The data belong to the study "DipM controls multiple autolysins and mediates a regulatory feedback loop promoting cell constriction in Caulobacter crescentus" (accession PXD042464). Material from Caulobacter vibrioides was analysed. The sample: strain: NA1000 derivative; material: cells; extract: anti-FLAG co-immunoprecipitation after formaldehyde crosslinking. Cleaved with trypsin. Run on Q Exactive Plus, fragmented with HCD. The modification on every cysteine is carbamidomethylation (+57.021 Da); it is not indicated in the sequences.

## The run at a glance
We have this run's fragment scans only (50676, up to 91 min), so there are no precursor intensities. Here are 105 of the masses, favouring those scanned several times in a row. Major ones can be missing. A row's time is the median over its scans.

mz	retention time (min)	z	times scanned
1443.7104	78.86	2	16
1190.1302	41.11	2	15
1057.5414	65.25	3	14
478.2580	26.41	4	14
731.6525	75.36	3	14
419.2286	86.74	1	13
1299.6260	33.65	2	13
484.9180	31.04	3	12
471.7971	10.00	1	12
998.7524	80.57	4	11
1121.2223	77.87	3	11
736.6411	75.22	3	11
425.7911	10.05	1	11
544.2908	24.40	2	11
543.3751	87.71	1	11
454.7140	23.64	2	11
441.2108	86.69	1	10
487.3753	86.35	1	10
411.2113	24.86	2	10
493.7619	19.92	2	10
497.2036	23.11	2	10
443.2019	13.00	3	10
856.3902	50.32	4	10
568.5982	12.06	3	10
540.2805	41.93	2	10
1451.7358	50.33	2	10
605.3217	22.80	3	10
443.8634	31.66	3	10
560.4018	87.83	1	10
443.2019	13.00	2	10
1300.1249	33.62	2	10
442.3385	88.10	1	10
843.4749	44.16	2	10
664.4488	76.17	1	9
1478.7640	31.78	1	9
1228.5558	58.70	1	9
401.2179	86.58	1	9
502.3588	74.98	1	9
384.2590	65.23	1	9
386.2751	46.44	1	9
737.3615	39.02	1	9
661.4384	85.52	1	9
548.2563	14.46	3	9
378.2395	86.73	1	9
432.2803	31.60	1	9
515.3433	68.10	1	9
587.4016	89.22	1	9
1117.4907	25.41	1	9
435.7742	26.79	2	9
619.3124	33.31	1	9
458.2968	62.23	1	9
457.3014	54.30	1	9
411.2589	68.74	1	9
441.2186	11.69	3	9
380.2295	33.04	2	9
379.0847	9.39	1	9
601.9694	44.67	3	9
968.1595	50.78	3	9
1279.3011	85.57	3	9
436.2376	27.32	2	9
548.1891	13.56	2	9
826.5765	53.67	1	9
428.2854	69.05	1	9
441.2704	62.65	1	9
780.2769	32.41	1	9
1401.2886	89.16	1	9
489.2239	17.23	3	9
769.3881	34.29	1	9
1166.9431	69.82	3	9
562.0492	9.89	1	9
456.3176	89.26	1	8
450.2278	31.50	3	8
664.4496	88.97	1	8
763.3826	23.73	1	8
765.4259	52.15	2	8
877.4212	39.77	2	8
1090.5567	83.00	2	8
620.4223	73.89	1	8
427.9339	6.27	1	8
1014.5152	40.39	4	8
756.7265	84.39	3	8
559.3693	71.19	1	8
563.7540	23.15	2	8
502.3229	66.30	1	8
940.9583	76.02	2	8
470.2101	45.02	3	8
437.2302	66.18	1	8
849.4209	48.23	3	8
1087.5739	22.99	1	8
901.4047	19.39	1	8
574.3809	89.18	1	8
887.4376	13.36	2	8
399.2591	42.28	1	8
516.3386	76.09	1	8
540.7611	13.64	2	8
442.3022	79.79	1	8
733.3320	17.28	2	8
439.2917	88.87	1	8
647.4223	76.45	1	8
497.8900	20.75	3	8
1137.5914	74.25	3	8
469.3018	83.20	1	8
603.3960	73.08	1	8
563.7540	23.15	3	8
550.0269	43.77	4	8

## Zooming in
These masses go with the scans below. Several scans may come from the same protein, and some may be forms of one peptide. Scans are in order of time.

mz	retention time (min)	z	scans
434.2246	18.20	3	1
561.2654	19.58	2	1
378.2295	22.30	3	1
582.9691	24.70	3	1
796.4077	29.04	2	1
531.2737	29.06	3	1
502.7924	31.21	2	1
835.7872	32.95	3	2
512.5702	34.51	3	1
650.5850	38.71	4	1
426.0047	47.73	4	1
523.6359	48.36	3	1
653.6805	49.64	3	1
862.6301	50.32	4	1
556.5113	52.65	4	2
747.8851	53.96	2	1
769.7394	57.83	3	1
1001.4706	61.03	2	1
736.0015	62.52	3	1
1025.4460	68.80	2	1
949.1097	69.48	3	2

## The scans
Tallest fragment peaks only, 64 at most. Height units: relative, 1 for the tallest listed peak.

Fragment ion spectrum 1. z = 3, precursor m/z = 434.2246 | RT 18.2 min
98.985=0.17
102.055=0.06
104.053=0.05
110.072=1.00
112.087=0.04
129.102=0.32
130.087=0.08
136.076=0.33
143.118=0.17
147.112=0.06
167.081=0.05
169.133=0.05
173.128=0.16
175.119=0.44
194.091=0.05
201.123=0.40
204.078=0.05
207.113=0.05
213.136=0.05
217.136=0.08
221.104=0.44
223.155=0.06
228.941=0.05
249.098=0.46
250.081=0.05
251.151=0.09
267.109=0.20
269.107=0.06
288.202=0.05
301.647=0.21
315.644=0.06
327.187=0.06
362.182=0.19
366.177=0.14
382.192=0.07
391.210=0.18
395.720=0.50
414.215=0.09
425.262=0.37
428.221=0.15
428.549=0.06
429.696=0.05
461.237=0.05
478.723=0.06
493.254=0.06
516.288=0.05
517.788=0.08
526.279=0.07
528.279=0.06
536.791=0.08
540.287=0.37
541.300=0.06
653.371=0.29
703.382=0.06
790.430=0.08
Interpreted peaks:
y1 +R	175.119
y2 +L	288.202
y3 +H	425.262
y3++	213.136
y4 +D	540.287
y5 +L	653.371
y5++	327.187
y6 +H	790.430
y6++	395.720
y7++ +M	461.237
y9+++ +HL	391.210
b2 +EH	267.109
b2-H2O	249.098
b3-H2O	362.182
b5-H2O++	315.644
b7-H2O++	429.696
a1	102.055
p-H2O+++	428.221
p-NH3+++	428.549
int(HL-CO)	223.155
int(HL)	251.151
int(MH)	269.107
int(HLD)	366.177
int(HLM)	382.192
imm M	104.053
imm H	110.072
imm R-NH3	112.087
Plausible peptides: {"EHLMHLDHLR": "almost certain"}
From: Protein translocase subunit SecA (secA, B8H392)

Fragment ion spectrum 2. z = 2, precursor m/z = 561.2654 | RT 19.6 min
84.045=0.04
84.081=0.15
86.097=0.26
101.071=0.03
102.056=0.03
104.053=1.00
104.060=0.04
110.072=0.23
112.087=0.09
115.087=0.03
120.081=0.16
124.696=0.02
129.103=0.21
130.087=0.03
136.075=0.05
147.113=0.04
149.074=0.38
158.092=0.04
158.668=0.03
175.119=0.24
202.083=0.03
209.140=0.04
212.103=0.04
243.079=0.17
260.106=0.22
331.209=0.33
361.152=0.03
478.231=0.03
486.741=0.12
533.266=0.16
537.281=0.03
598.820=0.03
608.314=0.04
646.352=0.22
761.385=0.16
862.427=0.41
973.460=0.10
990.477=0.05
Interpreted peaks:
y1 +R	175.119
y3 +GV	331.209
y5 +SD	533.266
y6 +L	646.352
y7 +D	761.385
y8 +T	862.427
y9 +Q	990.477
b2 +MQ	260.106
b3 +T	361.152
y1-NH3	158.092
y9-NH3	973.460
y9-H2O++	486.741
b2-NH3	243.079
imm Q-NH3	84.045
imm L/I	86.097
imm Q	101.071
imm M	104.053
imm R-NH3	112.087
Plausible peptides: {"MQTDLSDGVR": "almost certain"}
From: Acylamino-acid-releasing enzyme (CCNA_01100, A0A0H3C6H0)

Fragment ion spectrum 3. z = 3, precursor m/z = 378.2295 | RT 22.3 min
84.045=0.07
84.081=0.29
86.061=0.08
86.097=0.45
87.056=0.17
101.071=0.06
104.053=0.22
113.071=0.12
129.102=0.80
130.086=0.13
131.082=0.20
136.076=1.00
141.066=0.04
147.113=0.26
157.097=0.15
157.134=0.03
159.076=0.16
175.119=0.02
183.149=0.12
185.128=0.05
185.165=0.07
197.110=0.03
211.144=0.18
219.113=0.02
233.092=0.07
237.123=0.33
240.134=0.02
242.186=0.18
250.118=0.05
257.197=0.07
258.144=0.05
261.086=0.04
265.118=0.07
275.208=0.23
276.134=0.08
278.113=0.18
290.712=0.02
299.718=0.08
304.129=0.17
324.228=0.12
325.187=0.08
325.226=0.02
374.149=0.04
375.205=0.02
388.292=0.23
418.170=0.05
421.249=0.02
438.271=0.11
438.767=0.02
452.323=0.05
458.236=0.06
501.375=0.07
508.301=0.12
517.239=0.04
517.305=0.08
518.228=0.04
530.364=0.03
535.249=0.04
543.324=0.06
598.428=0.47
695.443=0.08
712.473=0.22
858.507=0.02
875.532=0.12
Interpreted peaks:
y1 +K	147.113
y2 +K	275.208
y3 +L	388.292
y4 +L	501.375
y5 +P	598.428
y5++	299.718
y6 +N	712.473
y7 +Y	875.532
y7++	438.271
y9++ +GT	517.305
b2 +VG	157.097
b3 +T	258.144
b5 +YN	535.249
y1-NH3	130.086
y2-H2O	257.197
y6-NH3	695.443
y7-NH3	858.507
y9-H2O++	508.301
b3-H2O	240.134
b5-H2O	517.239
b5-NH3	518.228
a2	129.102
int(GT-CO)	131.082
int(GT-H2O)	141.066
int(GT)	159.076
int(PL-CO)	183.149
int(PL)	211.144
int(TY-CO)	237.123
int(LK)	242.186
int(YN-CO)	250.118
int(TY)	265.118
int(YN)	278.113
int(PLL)	324.228
int(NPL)	325.187
int(PLLK)	452.323
imm K-NH3	84.081
imm L/I	86.097
imm N	87.056
imm Y	136.076
Plausible peptides: {"VGTYNPLLKK": "almost certain"}
From: Small ribosomal subunit protein bS16 (rpsP, B8GVS9)

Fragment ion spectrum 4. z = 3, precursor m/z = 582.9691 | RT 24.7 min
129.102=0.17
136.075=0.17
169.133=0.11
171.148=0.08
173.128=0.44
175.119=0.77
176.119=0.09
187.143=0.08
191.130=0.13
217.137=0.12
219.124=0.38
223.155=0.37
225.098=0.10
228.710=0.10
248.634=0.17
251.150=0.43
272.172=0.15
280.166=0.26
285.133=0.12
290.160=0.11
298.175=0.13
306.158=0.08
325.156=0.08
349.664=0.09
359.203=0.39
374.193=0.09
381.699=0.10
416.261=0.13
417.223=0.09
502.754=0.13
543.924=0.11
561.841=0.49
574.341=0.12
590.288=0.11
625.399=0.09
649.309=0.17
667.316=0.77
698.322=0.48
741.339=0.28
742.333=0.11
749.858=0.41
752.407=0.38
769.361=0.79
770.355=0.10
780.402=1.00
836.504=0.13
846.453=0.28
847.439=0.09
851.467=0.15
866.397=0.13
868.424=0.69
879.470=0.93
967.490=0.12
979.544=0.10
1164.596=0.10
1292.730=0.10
Interpreted peaks:
y1 +R	175.119
y2 +P	272.172
y3 +S	359.203
y4++ +H	248.634
y6 +DS	698.322
y6++	349.664
y7 +A	769.361
y8 +V	868.424
y9 +V	967.490
b3 +RPY	417.223
b5 +YS	667.316
b6 +I	780.402
b7 +V	879.470
b10 +VAD	1164.596
b5-H2O	649.309
b5-H2O++	325.156
b6-H2O++	381.699
a6	752.407
int(SH)	225.098
imm Y	136.075
Plausible peptides: {"RPYYSIVVADSHSPR": "almost certain"}
From: Small ribosomal subunit protein bS16 (rpsP, B8GVS9)

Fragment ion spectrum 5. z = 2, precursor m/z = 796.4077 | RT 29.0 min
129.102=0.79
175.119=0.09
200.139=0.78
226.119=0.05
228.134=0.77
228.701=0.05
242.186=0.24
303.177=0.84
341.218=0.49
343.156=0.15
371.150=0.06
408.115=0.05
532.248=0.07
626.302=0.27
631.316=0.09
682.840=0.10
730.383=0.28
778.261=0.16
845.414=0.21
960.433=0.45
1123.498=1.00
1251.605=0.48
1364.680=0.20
Interpreted peaks:
y1 +R	175.119
y2 +Q	303.177
y4 +ND	532.248
y5 +V	631.316
y6 +V	730.383
y7 +D	845.414
y8 +D	960.433
y9 +Y	1123.498
y10 +K	1251.605
y10++	626.302
y11 +L	1364.680
y11++	682.840
b2 +NL	228.134
b3 +L	341.218
a2	200.139
int(LK)	242.186
Plausible peptides: {"NLLKYDDVVNDQR": "almost certain"}
From: Protein translocase subunit SecA (secA, B8H392)

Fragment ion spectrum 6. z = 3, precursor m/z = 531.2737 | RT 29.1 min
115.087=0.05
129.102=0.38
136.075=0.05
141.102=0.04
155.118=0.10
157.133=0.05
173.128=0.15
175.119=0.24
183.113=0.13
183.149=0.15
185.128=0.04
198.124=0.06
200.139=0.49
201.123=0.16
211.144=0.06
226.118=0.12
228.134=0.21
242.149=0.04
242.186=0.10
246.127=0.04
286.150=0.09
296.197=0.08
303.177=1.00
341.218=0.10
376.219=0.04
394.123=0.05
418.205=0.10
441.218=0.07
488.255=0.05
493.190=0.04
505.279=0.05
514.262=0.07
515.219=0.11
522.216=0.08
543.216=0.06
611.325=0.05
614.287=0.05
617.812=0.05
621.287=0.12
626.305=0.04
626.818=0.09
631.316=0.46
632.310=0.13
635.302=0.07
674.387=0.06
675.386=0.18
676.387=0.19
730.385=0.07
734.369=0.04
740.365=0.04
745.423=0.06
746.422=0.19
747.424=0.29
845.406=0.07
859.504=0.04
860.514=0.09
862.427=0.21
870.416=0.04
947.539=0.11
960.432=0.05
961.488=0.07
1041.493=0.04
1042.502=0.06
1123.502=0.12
Same neutral mass as scan 5, at another charge and at about the same time. Recurring here: that scan's y1, y2, y5, y6, y7, y8, y9 and y10++.
Interpreted peaks:
y1 +R	175.119
y2 +Q	303.177
y3 +D	418.205
y5 +VN	631.316
y6 +V	730.385
y7 +D	845.406
y8 +D	960.432
y9 +Y	1123.502
y10++ +K	626.305
b2 +NL	228.134
b3 +L	341.218
b7	862.427
y2-NH3	286.150
y4-NH3	515.219
y5-NH3	614.287
a2	200.139
int(LK)	242.186
int(YDD)	394.123
int(YDDV)	493.190
int(KYDD)	522.216
imm Y	136.075
Plausible peptides: {"NLLKYDDVVNDQR": "almost certain"}
From: Protein translocase subunit SecA (secA, B8H392)

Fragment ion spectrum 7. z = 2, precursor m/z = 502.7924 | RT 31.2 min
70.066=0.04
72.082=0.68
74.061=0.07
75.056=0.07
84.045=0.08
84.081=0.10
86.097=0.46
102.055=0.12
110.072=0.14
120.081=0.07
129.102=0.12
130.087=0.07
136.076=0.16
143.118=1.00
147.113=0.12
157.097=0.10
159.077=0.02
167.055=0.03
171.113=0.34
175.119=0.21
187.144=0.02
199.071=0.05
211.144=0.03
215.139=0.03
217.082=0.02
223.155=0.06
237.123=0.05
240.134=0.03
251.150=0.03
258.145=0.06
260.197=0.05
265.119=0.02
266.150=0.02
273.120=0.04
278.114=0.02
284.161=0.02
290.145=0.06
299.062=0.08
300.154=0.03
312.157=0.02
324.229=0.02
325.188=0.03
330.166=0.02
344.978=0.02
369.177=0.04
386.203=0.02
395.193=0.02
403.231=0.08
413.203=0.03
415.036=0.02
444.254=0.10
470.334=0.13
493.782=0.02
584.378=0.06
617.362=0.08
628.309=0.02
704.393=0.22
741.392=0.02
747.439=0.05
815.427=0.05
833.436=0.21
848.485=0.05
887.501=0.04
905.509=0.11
Compared with scan 3, the neutral mass is about 128.10 Da lighter. Shared peaks include that scan's b2, b3 and y1. Moved by the same mass: that scan's y3 to 260.197 (y2 here), y5 to 470.334 (y4 here), y6 to 584.378 (y5 here), y7 to 747.439 (y6 here).
Interpreted peaks:
y1 +K	147.113
y2 +L	260.197
y4 +PL	470.334
y5 +N	584.378
y6 +Y	747.439
y7 +T	848.485
y8 +G	905.509
b2 +VG	157.097
b3 +T	258.145
y1-NH3	130.087
y8-H2O	887.501
y8-H2O++	444.254
b3-H2O	240.134
a2	129.102
p-H2O++	493.782
int(PLL)	324.229
int(NPL)	325.188
imm P	70.066
imm V	72.082
imm T	74.061
imm K-NH3	84.081
imm L/I	86.097
imm Y	136.076
Plausible peptides: {"VGTYNPLLK": "almost certain"}
From: Small ribosomal subunit protein bS16 (rpsP, B8GVS9)

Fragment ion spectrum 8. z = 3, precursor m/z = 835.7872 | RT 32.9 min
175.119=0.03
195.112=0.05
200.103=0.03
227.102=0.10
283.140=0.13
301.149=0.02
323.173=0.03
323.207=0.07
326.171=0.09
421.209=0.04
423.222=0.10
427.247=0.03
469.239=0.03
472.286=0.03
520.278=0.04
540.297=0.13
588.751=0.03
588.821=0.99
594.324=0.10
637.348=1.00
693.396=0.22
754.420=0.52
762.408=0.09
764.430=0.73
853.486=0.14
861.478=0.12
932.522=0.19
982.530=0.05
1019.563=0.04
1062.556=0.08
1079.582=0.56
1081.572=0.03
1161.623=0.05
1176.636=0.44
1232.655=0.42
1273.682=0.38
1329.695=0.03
Interpreted peaks:
y1 +R	175.119
y4 +PSI	472.286
y7 +PAN	754.420
y8 +V	853.486
y8++	427.247
y9 +E	982.530
y10 +P	1079.582
y10++	540.297
y11 +P	1176.636
y11++	588.821
y12 +P	1273.682
y12++	637.348
b3 +ATQ	301.149
b5 +PA	469.239
b11	1062.556
b12 +V	1161.623
b13 +A	1232.655
b16++ +PPP	762.408
b3-H2O	283.140
int(PP)	195.112
int(PE)	227.102
int(PPK)	323.207
int(PEV)	326.171
int(PPPE)	421.209
int(PPEV)	423.222
int(PPPEV)	520.278
int(PPKAEA)	594.324
Plausible peptides: {"ATQPAPPKAEAVAPPPEVPANPSIR": "almost certain"}
From: Uncharacterized protein (CCNA_01581, A0A0H3C8B7)

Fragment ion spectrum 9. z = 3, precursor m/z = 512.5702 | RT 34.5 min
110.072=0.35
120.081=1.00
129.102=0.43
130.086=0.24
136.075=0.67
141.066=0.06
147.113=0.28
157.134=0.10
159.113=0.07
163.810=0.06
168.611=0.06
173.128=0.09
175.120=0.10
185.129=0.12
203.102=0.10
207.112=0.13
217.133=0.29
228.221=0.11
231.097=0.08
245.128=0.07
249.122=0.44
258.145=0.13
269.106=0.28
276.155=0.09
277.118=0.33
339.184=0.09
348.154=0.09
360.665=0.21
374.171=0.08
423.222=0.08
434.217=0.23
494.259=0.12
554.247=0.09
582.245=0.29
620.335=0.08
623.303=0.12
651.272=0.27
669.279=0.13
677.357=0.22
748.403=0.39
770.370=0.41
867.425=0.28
Interpreted peaks:
y1 +K	147.113
y2 +E	276.155
y3 +F	423.222
y4 +A	494.259
y5 +E	623.303
y6 +F	770.370
y7 +P	867.425
y7++	434.217
b2 +HM	269.106
b6	582.245
b7 +S	669.279
y1-H2O	129.102
y1-NH3	130.086
y2-H2O	258.145
b7-H2O	651.272
a6	554.247
int(PF-CO)	217.133
int(PF)	245.128
int(FE-CO)	249.122
int(FE)	277.118
int(FEA)	348.154
int(PFE)	374.171
imm H	110.072
imm F	120.081
Plausible peptides: {"HMQGGASPFEAFEK": "almost certain"}
From: Signal peptide peptidase A (sppA, A0A0H3C8B4)

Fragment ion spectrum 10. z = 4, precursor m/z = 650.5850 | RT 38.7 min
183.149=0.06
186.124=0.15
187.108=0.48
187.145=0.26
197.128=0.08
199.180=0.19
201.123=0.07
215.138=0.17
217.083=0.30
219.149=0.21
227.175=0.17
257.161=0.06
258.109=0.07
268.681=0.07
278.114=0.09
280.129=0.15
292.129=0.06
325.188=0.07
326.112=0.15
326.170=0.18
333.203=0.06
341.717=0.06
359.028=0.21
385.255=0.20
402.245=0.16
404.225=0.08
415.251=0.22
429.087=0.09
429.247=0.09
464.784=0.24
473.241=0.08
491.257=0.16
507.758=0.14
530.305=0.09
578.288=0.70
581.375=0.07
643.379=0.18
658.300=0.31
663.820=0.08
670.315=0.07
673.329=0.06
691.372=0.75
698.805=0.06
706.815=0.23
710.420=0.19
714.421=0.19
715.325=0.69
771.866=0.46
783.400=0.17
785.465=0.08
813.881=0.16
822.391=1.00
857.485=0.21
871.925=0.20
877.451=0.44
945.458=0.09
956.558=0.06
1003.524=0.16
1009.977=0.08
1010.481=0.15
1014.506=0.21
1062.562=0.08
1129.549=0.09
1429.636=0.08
Interpreted peaks:
y4	404.225
y5 +S	491.257
y6 +S	578.288
y7 +L	691.372
y8 +W	877.451
y9 +H	1014.506
y9++	507.758
y12++ +GED	658.300
y13 +N	1429.636
y13++	715.325
y14++ +L	771.866
y15++ +T	822.391
y16++ +V	871.925
y17++ +F	945.458
y18++ +E	1009.977
b3 +KAG	257.161
b4 +K	385.255
b6 +PV	581.375
b7 +E	710.420
b8 +F	857.485
b8++	429.247
b9 +V	956.558
y5-H2O	473.241
y13-NH3++	706.815
y15-NH3++	813.881
int(GK)	186.124
int(TL-CO)	187.145
int(PV)	197.128
int(VT)	201.123
int(TL)	215.138
int(PVE)	326.170
y18++ M+1	1010.481
Plausible peptides: {"KAGKPVEFVTLNGEDHWLSSGATR": "almost certain"}
From: Acylamino-acid-releasing enzyme (CCNA_01100, A0A0H3C6H0)

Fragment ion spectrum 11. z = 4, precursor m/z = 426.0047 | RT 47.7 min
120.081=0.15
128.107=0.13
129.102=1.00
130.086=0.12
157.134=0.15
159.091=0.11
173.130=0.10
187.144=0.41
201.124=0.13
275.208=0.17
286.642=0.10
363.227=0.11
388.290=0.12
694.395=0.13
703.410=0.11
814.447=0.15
Interpreted peaks:
y2 +KK	275.208
y3 +L	388.290
y5 +EW	703.410
y11++	694.395
b2 +VT	201.124
y1-H2O	129.102
y1-NH3	130.086
y6-NH3	814.447
a2	173.130
imm W	159.091
Plausible peptides: {"VTLKVESIQEWLKK": "highly likely"}
From: Small ribosomal subunit protein bS16 (rpsP, B8GVS9)

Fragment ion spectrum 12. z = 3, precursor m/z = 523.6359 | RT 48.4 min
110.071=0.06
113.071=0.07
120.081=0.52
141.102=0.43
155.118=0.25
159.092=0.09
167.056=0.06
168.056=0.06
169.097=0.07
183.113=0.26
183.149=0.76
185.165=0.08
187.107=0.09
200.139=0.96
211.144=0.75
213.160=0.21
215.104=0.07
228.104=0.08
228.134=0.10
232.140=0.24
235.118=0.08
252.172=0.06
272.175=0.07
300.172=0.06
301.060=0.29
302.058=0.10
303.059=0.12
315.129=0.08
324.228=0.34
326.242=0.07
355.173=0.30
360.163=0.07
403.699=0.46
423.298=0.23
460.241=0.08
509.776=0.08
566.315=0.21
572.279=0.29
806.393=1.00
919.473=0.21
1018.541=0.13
Interpreted peaks:
y2 +GR	232.140
y6	572.279
y7++ +H	355.173
y8 +P	806.393
y8++	403.699
y9 +L	919.473
y9++	460.241
y10 +V	1018.541
y10++	509.776
y11++ +I	566.315
b2 +NL	228.134
a2	200.139
int(LP-CO)	183.149
int(IV-CO)	185.165
int(LP)	211.144
int(IV)	213.160
int(PH)	235.118
int(LPL)	324.228
int(LIV)	326.242
int(PLIV)	423.298
imm H	110.071
Plausible peptides: {"NLPLIVLPHGGPEGR": "almost certain"}
From: Acylamino-acid-releasing enzyme (CCNA_01100, A0A0H3C6H0)

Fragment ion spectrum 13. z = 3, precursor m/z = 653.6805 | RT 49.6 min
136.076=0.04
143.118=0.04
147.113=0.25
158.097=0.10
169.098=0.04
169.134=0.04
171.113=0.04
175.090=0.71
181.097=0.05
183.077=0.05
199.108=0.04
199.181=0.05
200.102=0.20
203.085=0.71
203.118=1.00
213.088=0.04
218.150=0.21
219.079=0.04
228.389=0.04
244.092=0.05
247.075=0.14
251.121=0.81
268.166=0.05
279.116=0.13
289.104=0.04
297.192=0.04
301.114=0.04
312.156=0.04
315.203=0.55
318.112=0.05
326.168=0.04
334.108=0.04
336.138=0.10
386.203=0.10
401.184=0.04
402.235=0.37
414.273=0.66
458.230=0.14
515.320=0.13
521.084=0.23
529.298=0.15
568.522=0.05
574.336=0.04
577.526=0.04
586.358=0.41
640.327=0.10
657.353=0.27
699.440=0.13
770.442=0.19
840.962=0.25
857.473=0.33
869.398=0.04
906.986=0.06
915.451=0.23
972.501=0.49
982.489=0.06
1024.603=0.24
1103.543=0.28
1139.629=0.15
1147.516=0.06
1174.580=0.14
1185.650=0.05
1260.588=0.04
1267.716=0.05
Interpreted peaks:
y1 +K	147.113
y2 +A	218.150
y3 +P	315.203
y4 +S	402.235
y5 +I	515.320
y6 +A	586.358
y7 +I	699.440
y10 +PDL	1024.603
y11 +D	1139.629
y12 +K	1267.716
y17++	840.962
b2 +FM	279.116
b3 +G	336.138
b11	1147.516
b12 +L	1260.588
y3-H2O	297.192
a2	251.121
int(GAD)	244.092
int(GADG)	301.114
int(PDL)	326.168
Plausible peptides: {"FMGADGIKDPDLIAISPAK": "almost certain"}
From: Acylamino-acid-releasing enzyme (CCNA_01100, A0A0H3C6H0)
Probable co-eluting peptide: MAMDSLQDPVAK/2 at m/z 653.31, with b2 203.085, y4 414.273, y5 529.298, y6 657.353, y7 770.442, y8 857.473, y9 972.501, y10 1103.543, y11 1174.580

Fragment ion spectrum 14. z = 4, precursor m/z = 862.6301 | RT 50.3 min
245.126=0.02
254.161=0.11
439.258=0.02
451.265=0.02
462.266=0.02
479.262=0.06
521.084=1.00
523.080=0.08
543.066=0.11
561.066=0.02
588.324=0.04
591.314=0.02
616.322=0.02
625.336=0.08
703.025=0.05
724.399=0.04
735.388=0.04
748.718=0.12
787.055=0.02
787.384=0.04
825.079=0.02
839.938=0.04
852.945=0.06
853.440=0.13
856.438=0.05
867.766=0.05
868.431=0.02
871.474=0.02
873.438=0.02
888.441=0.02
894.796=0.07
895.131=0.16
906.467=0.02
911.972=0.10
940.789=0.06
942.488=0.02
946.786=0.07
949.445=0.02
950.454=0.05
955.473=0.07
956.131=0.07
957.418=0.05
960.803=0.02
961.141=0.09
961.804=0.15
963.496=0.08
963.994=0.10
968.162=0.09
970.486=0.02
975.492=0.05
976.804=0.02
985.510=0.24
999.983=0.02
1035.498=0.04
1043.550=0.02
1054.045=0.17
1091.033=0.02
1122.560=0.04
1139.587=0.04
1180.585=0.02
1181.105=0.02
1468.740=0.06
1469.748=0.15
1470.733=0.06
Interpreted peaks: no assignments
Plausible peptides: not identified

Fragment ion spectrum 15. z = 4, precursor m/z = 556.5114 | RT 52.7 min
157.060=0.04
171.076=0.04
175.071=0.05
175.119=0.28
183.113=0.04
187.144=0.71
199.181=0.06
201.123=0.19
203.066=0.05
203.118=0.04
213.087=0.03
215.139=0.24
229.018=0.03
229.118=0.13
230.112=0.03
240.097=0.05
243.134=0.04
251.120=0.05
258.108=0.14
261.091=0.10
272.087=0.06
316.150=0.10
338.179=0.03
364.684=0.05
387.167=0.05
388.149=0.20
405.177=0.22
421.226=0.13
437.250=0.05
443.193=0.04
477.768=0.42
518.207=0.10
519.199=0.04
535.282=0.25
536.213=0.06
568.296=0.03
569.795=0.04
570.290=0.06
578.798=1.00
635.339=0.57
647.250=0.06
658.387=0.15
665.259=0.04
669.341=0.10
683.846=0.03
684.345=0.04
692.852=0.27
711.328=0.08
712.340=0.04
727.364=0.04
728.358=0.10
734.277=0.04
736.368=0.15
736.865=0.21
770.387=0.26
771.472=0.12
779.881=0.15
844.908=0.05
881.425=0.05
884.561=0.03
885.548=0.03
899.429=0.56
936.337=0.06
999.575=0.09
Interpreted peaks:
y1 +R	175.119
y5	728.358
y5++	364.684
y6++ +I	421.226
y7++ +I	477.768
y8++ +D	535.282
y9++ +S	578.798
y10++ +L	635.339
y11++ +D	692.852
y12++ +S	736.368
y13++ +S	779.881
b2 +QE	258.108
b3 +F	405.177
b4 +M	536.213
b5 +E	665.259
y5-NH3	711.328
y9-H2O++	569.795
y9-NH3++	570.290
y11-H2O++	683.846
y11-NH3++	684.345
y12-H2O++	727.364
b2-H2O	240.097
b3-H2O	387.167
b3-NH3	388.149
b4-H2O	518.207
b5-H2O	647.250
b6-H2O	734.277
b8-H2O	936.337
a2	230.112
int(SS-H2O)	157.060
int(SS)	175.071
int(LS-H2O)	183.113
int(LS)	201.123
int(SD)	203.066
int(DL)	229.118
int(ME)	261.091
int(SDL)	316.150
y12++ M+1	736.865
Plausible peptides: {"QEFMESSDLSDIIHEMRR": "almost certain"}
From: Protein translocase subunit SecA (secA, B8H392)
Probable co-eluting peptide: TLETTMVYR/2 at m/z 557.28, with b2 215.139, y2 338.179, y3 437.250, y5 669.341, y6 770.387, y7 899.429

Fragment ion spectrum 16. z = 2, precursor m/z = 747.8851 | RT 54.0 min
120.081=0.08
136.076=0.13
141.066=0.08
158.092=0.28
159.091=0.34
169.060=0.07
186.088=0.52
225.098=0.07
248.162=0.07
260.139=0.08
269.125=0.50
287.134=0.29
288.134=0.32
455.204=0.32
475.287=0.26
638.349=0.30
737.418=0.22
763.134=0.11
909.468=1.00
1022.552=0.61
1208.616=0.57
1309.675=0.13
Interpreted peaks:
y2 +TK	248.162
y5 +GGL	475.287
y6 +Y	638.349
y7 +V	737.418
y9 +GD	909.468
y10 +L	1022.552
y11 +W	1208.616
y12 +T	1309.675
b2 +NA	186.088
b3 +T	287.134
b2-NH3	169.060
b3-H2O	269.125
b4-H2O	455.204
a2	158.092
int(TW-CO)	260.139
int(TW)	288.134
imm Y	136.076
imm W	159.091
Plausible peptides: {"NATWLGDVYGGLTK": "almost certain"}
From: Acylamino-acid-releasing enzyme (CCNA_01100, A0A0H3C6H0)

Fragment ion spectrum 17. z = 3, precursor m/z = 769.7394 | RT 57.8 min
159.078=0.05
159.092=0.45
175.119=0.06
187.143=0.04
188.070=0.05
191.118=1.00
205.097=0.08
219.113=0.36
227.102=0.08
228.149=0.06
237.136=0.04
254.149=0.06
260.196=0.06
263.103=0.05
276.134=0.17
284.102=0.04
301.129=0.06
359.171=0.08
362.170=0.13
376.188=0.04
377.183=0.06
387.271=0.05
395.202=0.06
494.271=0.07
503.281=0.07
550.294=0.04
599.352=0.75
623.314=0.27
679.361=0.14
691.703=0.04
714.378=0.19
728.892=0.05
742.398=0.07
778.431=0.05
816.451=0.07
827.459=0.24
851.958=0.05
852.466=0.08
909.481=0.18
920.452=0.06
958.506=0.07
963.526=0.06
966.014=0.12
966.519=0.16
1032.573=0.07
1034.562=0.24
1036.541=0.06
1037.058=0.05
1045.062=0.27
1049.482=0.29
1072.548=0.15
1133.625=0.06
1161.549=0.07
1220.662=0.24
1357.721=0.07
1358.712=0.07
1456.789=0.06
Interpreted peaks:
y2 +LK	260.196
y4 +NE	503.281
y7 +ANK	816.451
y8 +F	963.526
y9 +A	1034.562
y10 +V	1133.625
y11 +S	1220.662
y12 +H	1357.721
y12++	679.361
y13 +V	1456.789
y13++	728.892
y14++ +V	778.431
y15++ +F	851.958
y16++ +D	909.481
y17++ +I	966.014
y19++ +GT	1045.062
b2 +AF	219.113
b3 +G	276.134
b4 +T	377.183
y19-NH3++	1036.541
b4-H2O	359.171
b20-NH3++	1072.548
a2	191.118
int(GT)	159.078
int(FG)	205.097
int(VH)	237.136
int(DF)	263.103
int(DFV)	362.170
int(IDF)	376.188
y15++ M+1	852.466
y17++ M+1	966.519
Plausible peptides: {"AFGTIDFVVHSVAFANKNELK": "almost certain"}
From: Enoyl-[acyl-carrier-protein] reductase [NADH] (fabI, A0A0H3CEH0)
Probable co-eluting peptide: HGTVVEPEAEWNMLDPDVLR/3 at m/z 769.70, with y1 175.119, y3 387.271, b4 395.202, b5 494.271, y5 599.352, b6 623.314, y6 714.378, y7 827.459, b9 920.452, y8 958.506, b10 1049.482

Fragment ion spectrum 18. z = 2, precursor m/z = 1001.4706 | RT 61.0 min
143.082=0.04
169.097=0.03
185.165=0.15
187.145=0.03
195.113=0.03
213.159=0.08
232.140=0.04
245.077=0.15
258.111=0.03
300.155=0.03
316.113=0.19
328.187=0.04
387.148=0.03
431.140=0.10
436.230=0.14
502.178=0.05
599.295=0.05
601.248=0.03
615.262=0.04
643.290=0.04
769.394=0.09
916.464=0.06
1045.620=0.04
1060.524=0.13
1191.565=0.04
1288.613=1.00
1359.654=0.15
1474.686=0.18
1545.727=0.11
Interpreted peaks:
y2 +GR	232.140
y4 +GF	436.230
y5 +Y	599.295
y7 +GL	769.394
y8 +F	916.464
y10 +GS	1060.524
y11 +M	1191.565
y12 +P	1288.613
y13 +A	1359.654
y14 +D	1474.686
y15 +A	1545.727
b2 +IV	213.159
b3 +D	328.187
b6 +EAD	643.290
a2	185.165
int(AP)	169.097
int(DE)	245.077
int(ADA)	258.111
int(DEA)	316.113
int(DEAD)	431.140
Plausible peptides: {"IVDEADAPMGSFGLYGFGR": "almost certain"}
From: Acylamino-acid-releasing enzyme (CCNA_01100, A0A0H3C6H0)

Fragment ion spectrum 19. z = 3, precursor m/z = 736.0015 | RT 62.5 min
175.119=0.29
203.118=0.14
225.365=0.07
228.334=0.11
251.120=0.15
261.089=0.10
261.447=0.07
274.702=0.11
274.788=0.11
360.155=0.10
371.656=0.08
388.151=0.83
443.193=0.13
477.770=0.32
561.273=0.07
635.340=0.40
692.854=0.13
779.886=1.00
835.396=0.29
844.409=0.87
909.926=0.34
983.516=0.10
Relative to scan 15, the neutral mass is about 17.03 Da lighter. The peaks in common include that scan's y1, y7++, y10++, y11++ and y13++. Shifted by that mass: that scan's b3 to 388.151.
Interpreted peaks:
y1 +R	175.119
y7++	477.770
y10++ +LSD	635.340
y11++ +D	692.854
y13++ +SS	779.886
y14++ +E	844.409
y15++ +M	909.926
b3 +[Gln->pyro-Glu]-QEF	388.151
y14-H2O++	835.396
a3	360.155
int(ME)	261.089
Plausible peptides: {"[Gln->pyro-Glu]-QEFMESSDLSDIIHEMRR": "highly likely"}
From: Protein translocase subunit SecA (secA, B8H392)

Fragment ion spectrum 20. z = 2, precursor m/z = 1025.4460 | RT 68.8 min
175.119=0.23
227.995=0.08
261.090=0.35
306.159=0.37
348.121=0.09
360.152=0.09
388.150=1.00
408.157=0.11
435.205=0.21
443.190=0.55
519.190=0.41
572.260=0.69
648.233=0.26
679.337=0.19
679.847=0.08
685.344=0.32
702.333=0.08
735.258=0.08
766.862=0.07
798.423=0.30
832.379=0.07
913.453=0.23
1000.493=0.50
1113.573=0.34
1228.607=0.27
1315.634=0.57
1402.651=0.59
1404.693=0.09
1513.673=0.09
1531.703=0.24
Interpreted peaks:
y1 +R	175.119
y2 +M	306.159
y3 +E	435.205
y4 +H	572.260
y5 +I	685.344
y6 +I	798.423
y7 +D	913.453
y8 +S	1000.493
y9 +L	1113.573
y10 +D	1228.607
y11 +S	1315.634
y12 +S	1402.651
y13 +E	1531.703
b3 +[Gln->pyro-Glu]-QEF	388.150
b4 +M	519.190
b5 +E	648.233
b6 +S	735.258
a3	360.152
int(ME)	261.090
int(MES)	348.121
int(EFM)	408.157
Plausible peptides: {"[Gln->pyro-Glu]-QEFMESSDLSDIIHEMR": "almost certain"}
From: Protein translocase subunit SecA (secA, B8H392)

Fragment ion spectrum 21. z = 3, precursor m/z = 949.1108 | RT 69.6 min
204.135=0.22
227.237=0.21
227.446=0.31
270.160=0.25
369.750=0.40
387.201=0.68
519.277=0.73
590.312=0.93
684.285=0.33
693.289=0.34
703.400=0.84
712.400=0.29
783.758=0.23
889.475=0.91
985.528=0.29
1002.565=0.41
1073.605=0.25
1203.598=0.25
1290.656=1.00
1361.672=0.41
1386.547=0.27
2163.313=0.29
Interpreted peaks:
y2 +GK	204.135
y5 +SDL	519.277
y6 +A	590.312
y7 +L	703.400
y8 +W	889.475
y9 +L	1002.565
y10 +A	1073.605
y12 +GC	1290.656
y13 +A	1361.672
b13++	693.289
y9-NH3	985.528
b13-H2O++	684.285
Plausible peptides: {"AFSAMKEDTSMEGVAGCALWLASDLGK": "highly likely"}
From: Enoyl-[acyl-carrier-protein] reductase [NADH] (fabI, A0A0H3CEH0)

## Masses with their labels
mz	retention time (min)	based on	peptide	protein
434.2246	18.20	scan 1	EHLMHLDHLR	secA
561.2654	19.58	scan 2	MQTDLSDGVR	Acylamino-acid-releasing enzyme (A0A0H3C6H0)
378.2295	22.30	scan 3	VGTYNPLLKK	rpsP
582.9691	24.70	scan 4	RPYYSIVVADSHSPR	rpsP
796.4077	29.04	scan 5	NLLKYDDVVNDQR	secA
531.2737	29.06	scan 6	NLLKYDDVVNDQR	secA
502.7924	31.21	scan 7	VGTYNPLLK	rpsP
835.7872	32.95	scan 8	ATQPAPPKAEAVAPPPEVPANPSIR	Uncharacterized protein (A0A0H3C8B7)
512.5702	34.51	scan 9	HMQGGASPFEAFEK	sppA
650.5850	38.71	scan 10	KAGKPVEFVTLNGEDHWLSSGATR	Acylamino-acid-releasing enzyme (A0A0H3C6H0)
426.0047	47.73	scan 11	VTLKVESIQEWLKK	rpsP
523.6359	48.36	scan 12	NLPLIVLPHGGPEGR	Acylamino-acid-releasing enzyme (A0A0H3C6H0)
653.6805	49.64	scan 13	FMGADGIKDPDLIAISPAK	Acylamino-acid-releasing enzyme (A0A0H3C6H0)
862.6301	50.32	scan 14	unassigned	-
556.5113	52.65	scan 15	QEFMESSDLSDIIHEMRR	secA
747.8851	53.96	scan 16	NATWLGDVYGGLTK	Acylamino-acid-releasing enzyme (A0A0H3C6H0)
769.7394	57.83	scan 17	AFGTIDFVVHSVAFANKNELK	fabI
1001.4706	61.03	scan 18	IVDEADAPMGSFGLYGFGR	Acylamino-acid-releasing enzyme (A0A0H3C6H0)
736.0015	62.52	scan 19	[Gln->pyro-Glu]-QEFMESSDLSDIIHEMRR	secA
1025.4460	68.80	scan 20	[Gln->pyro-Glu]-QEFMESSDLSDIIHEMR	secA
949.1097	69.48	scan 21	AFSAMKEDTSMEGVAGCALWLASDLGK	fabI

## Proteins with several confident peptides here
- Scans 1, 5, 6, 15, 19 and 20: 4 peptides of Protein translocase subunit SecA (secA, B8H392). These scans cover residues 656-668, 676-693 and 788-797 of its 923 residues.
- Scans 2, 10, 12, 13, 16 and 18: 6 peptides of Acylamino-acid-releasing enzyme (CCNA_01100, A0A0H3C6H0). These scans cover residues 225-243, 361-374, 407-421, 467-476, 549-567 and 601-624 of its 642 residues.
- Scans 3, 4, 7 and 11: 4 peptides of Small ribosomal subunit protein bS16 (rpsP, B8GVS9). These scans cover residues 14-28, 36-45 and 51-64 of its 165 residues.
- Scans 17 and 21: 2 peptides of Enoyl-[acyl-carrier-protein] reductase [NADH] (fabI, A0A0H3CEH0). These scans cover residues 90-110 and 221-247 of its 271 residues.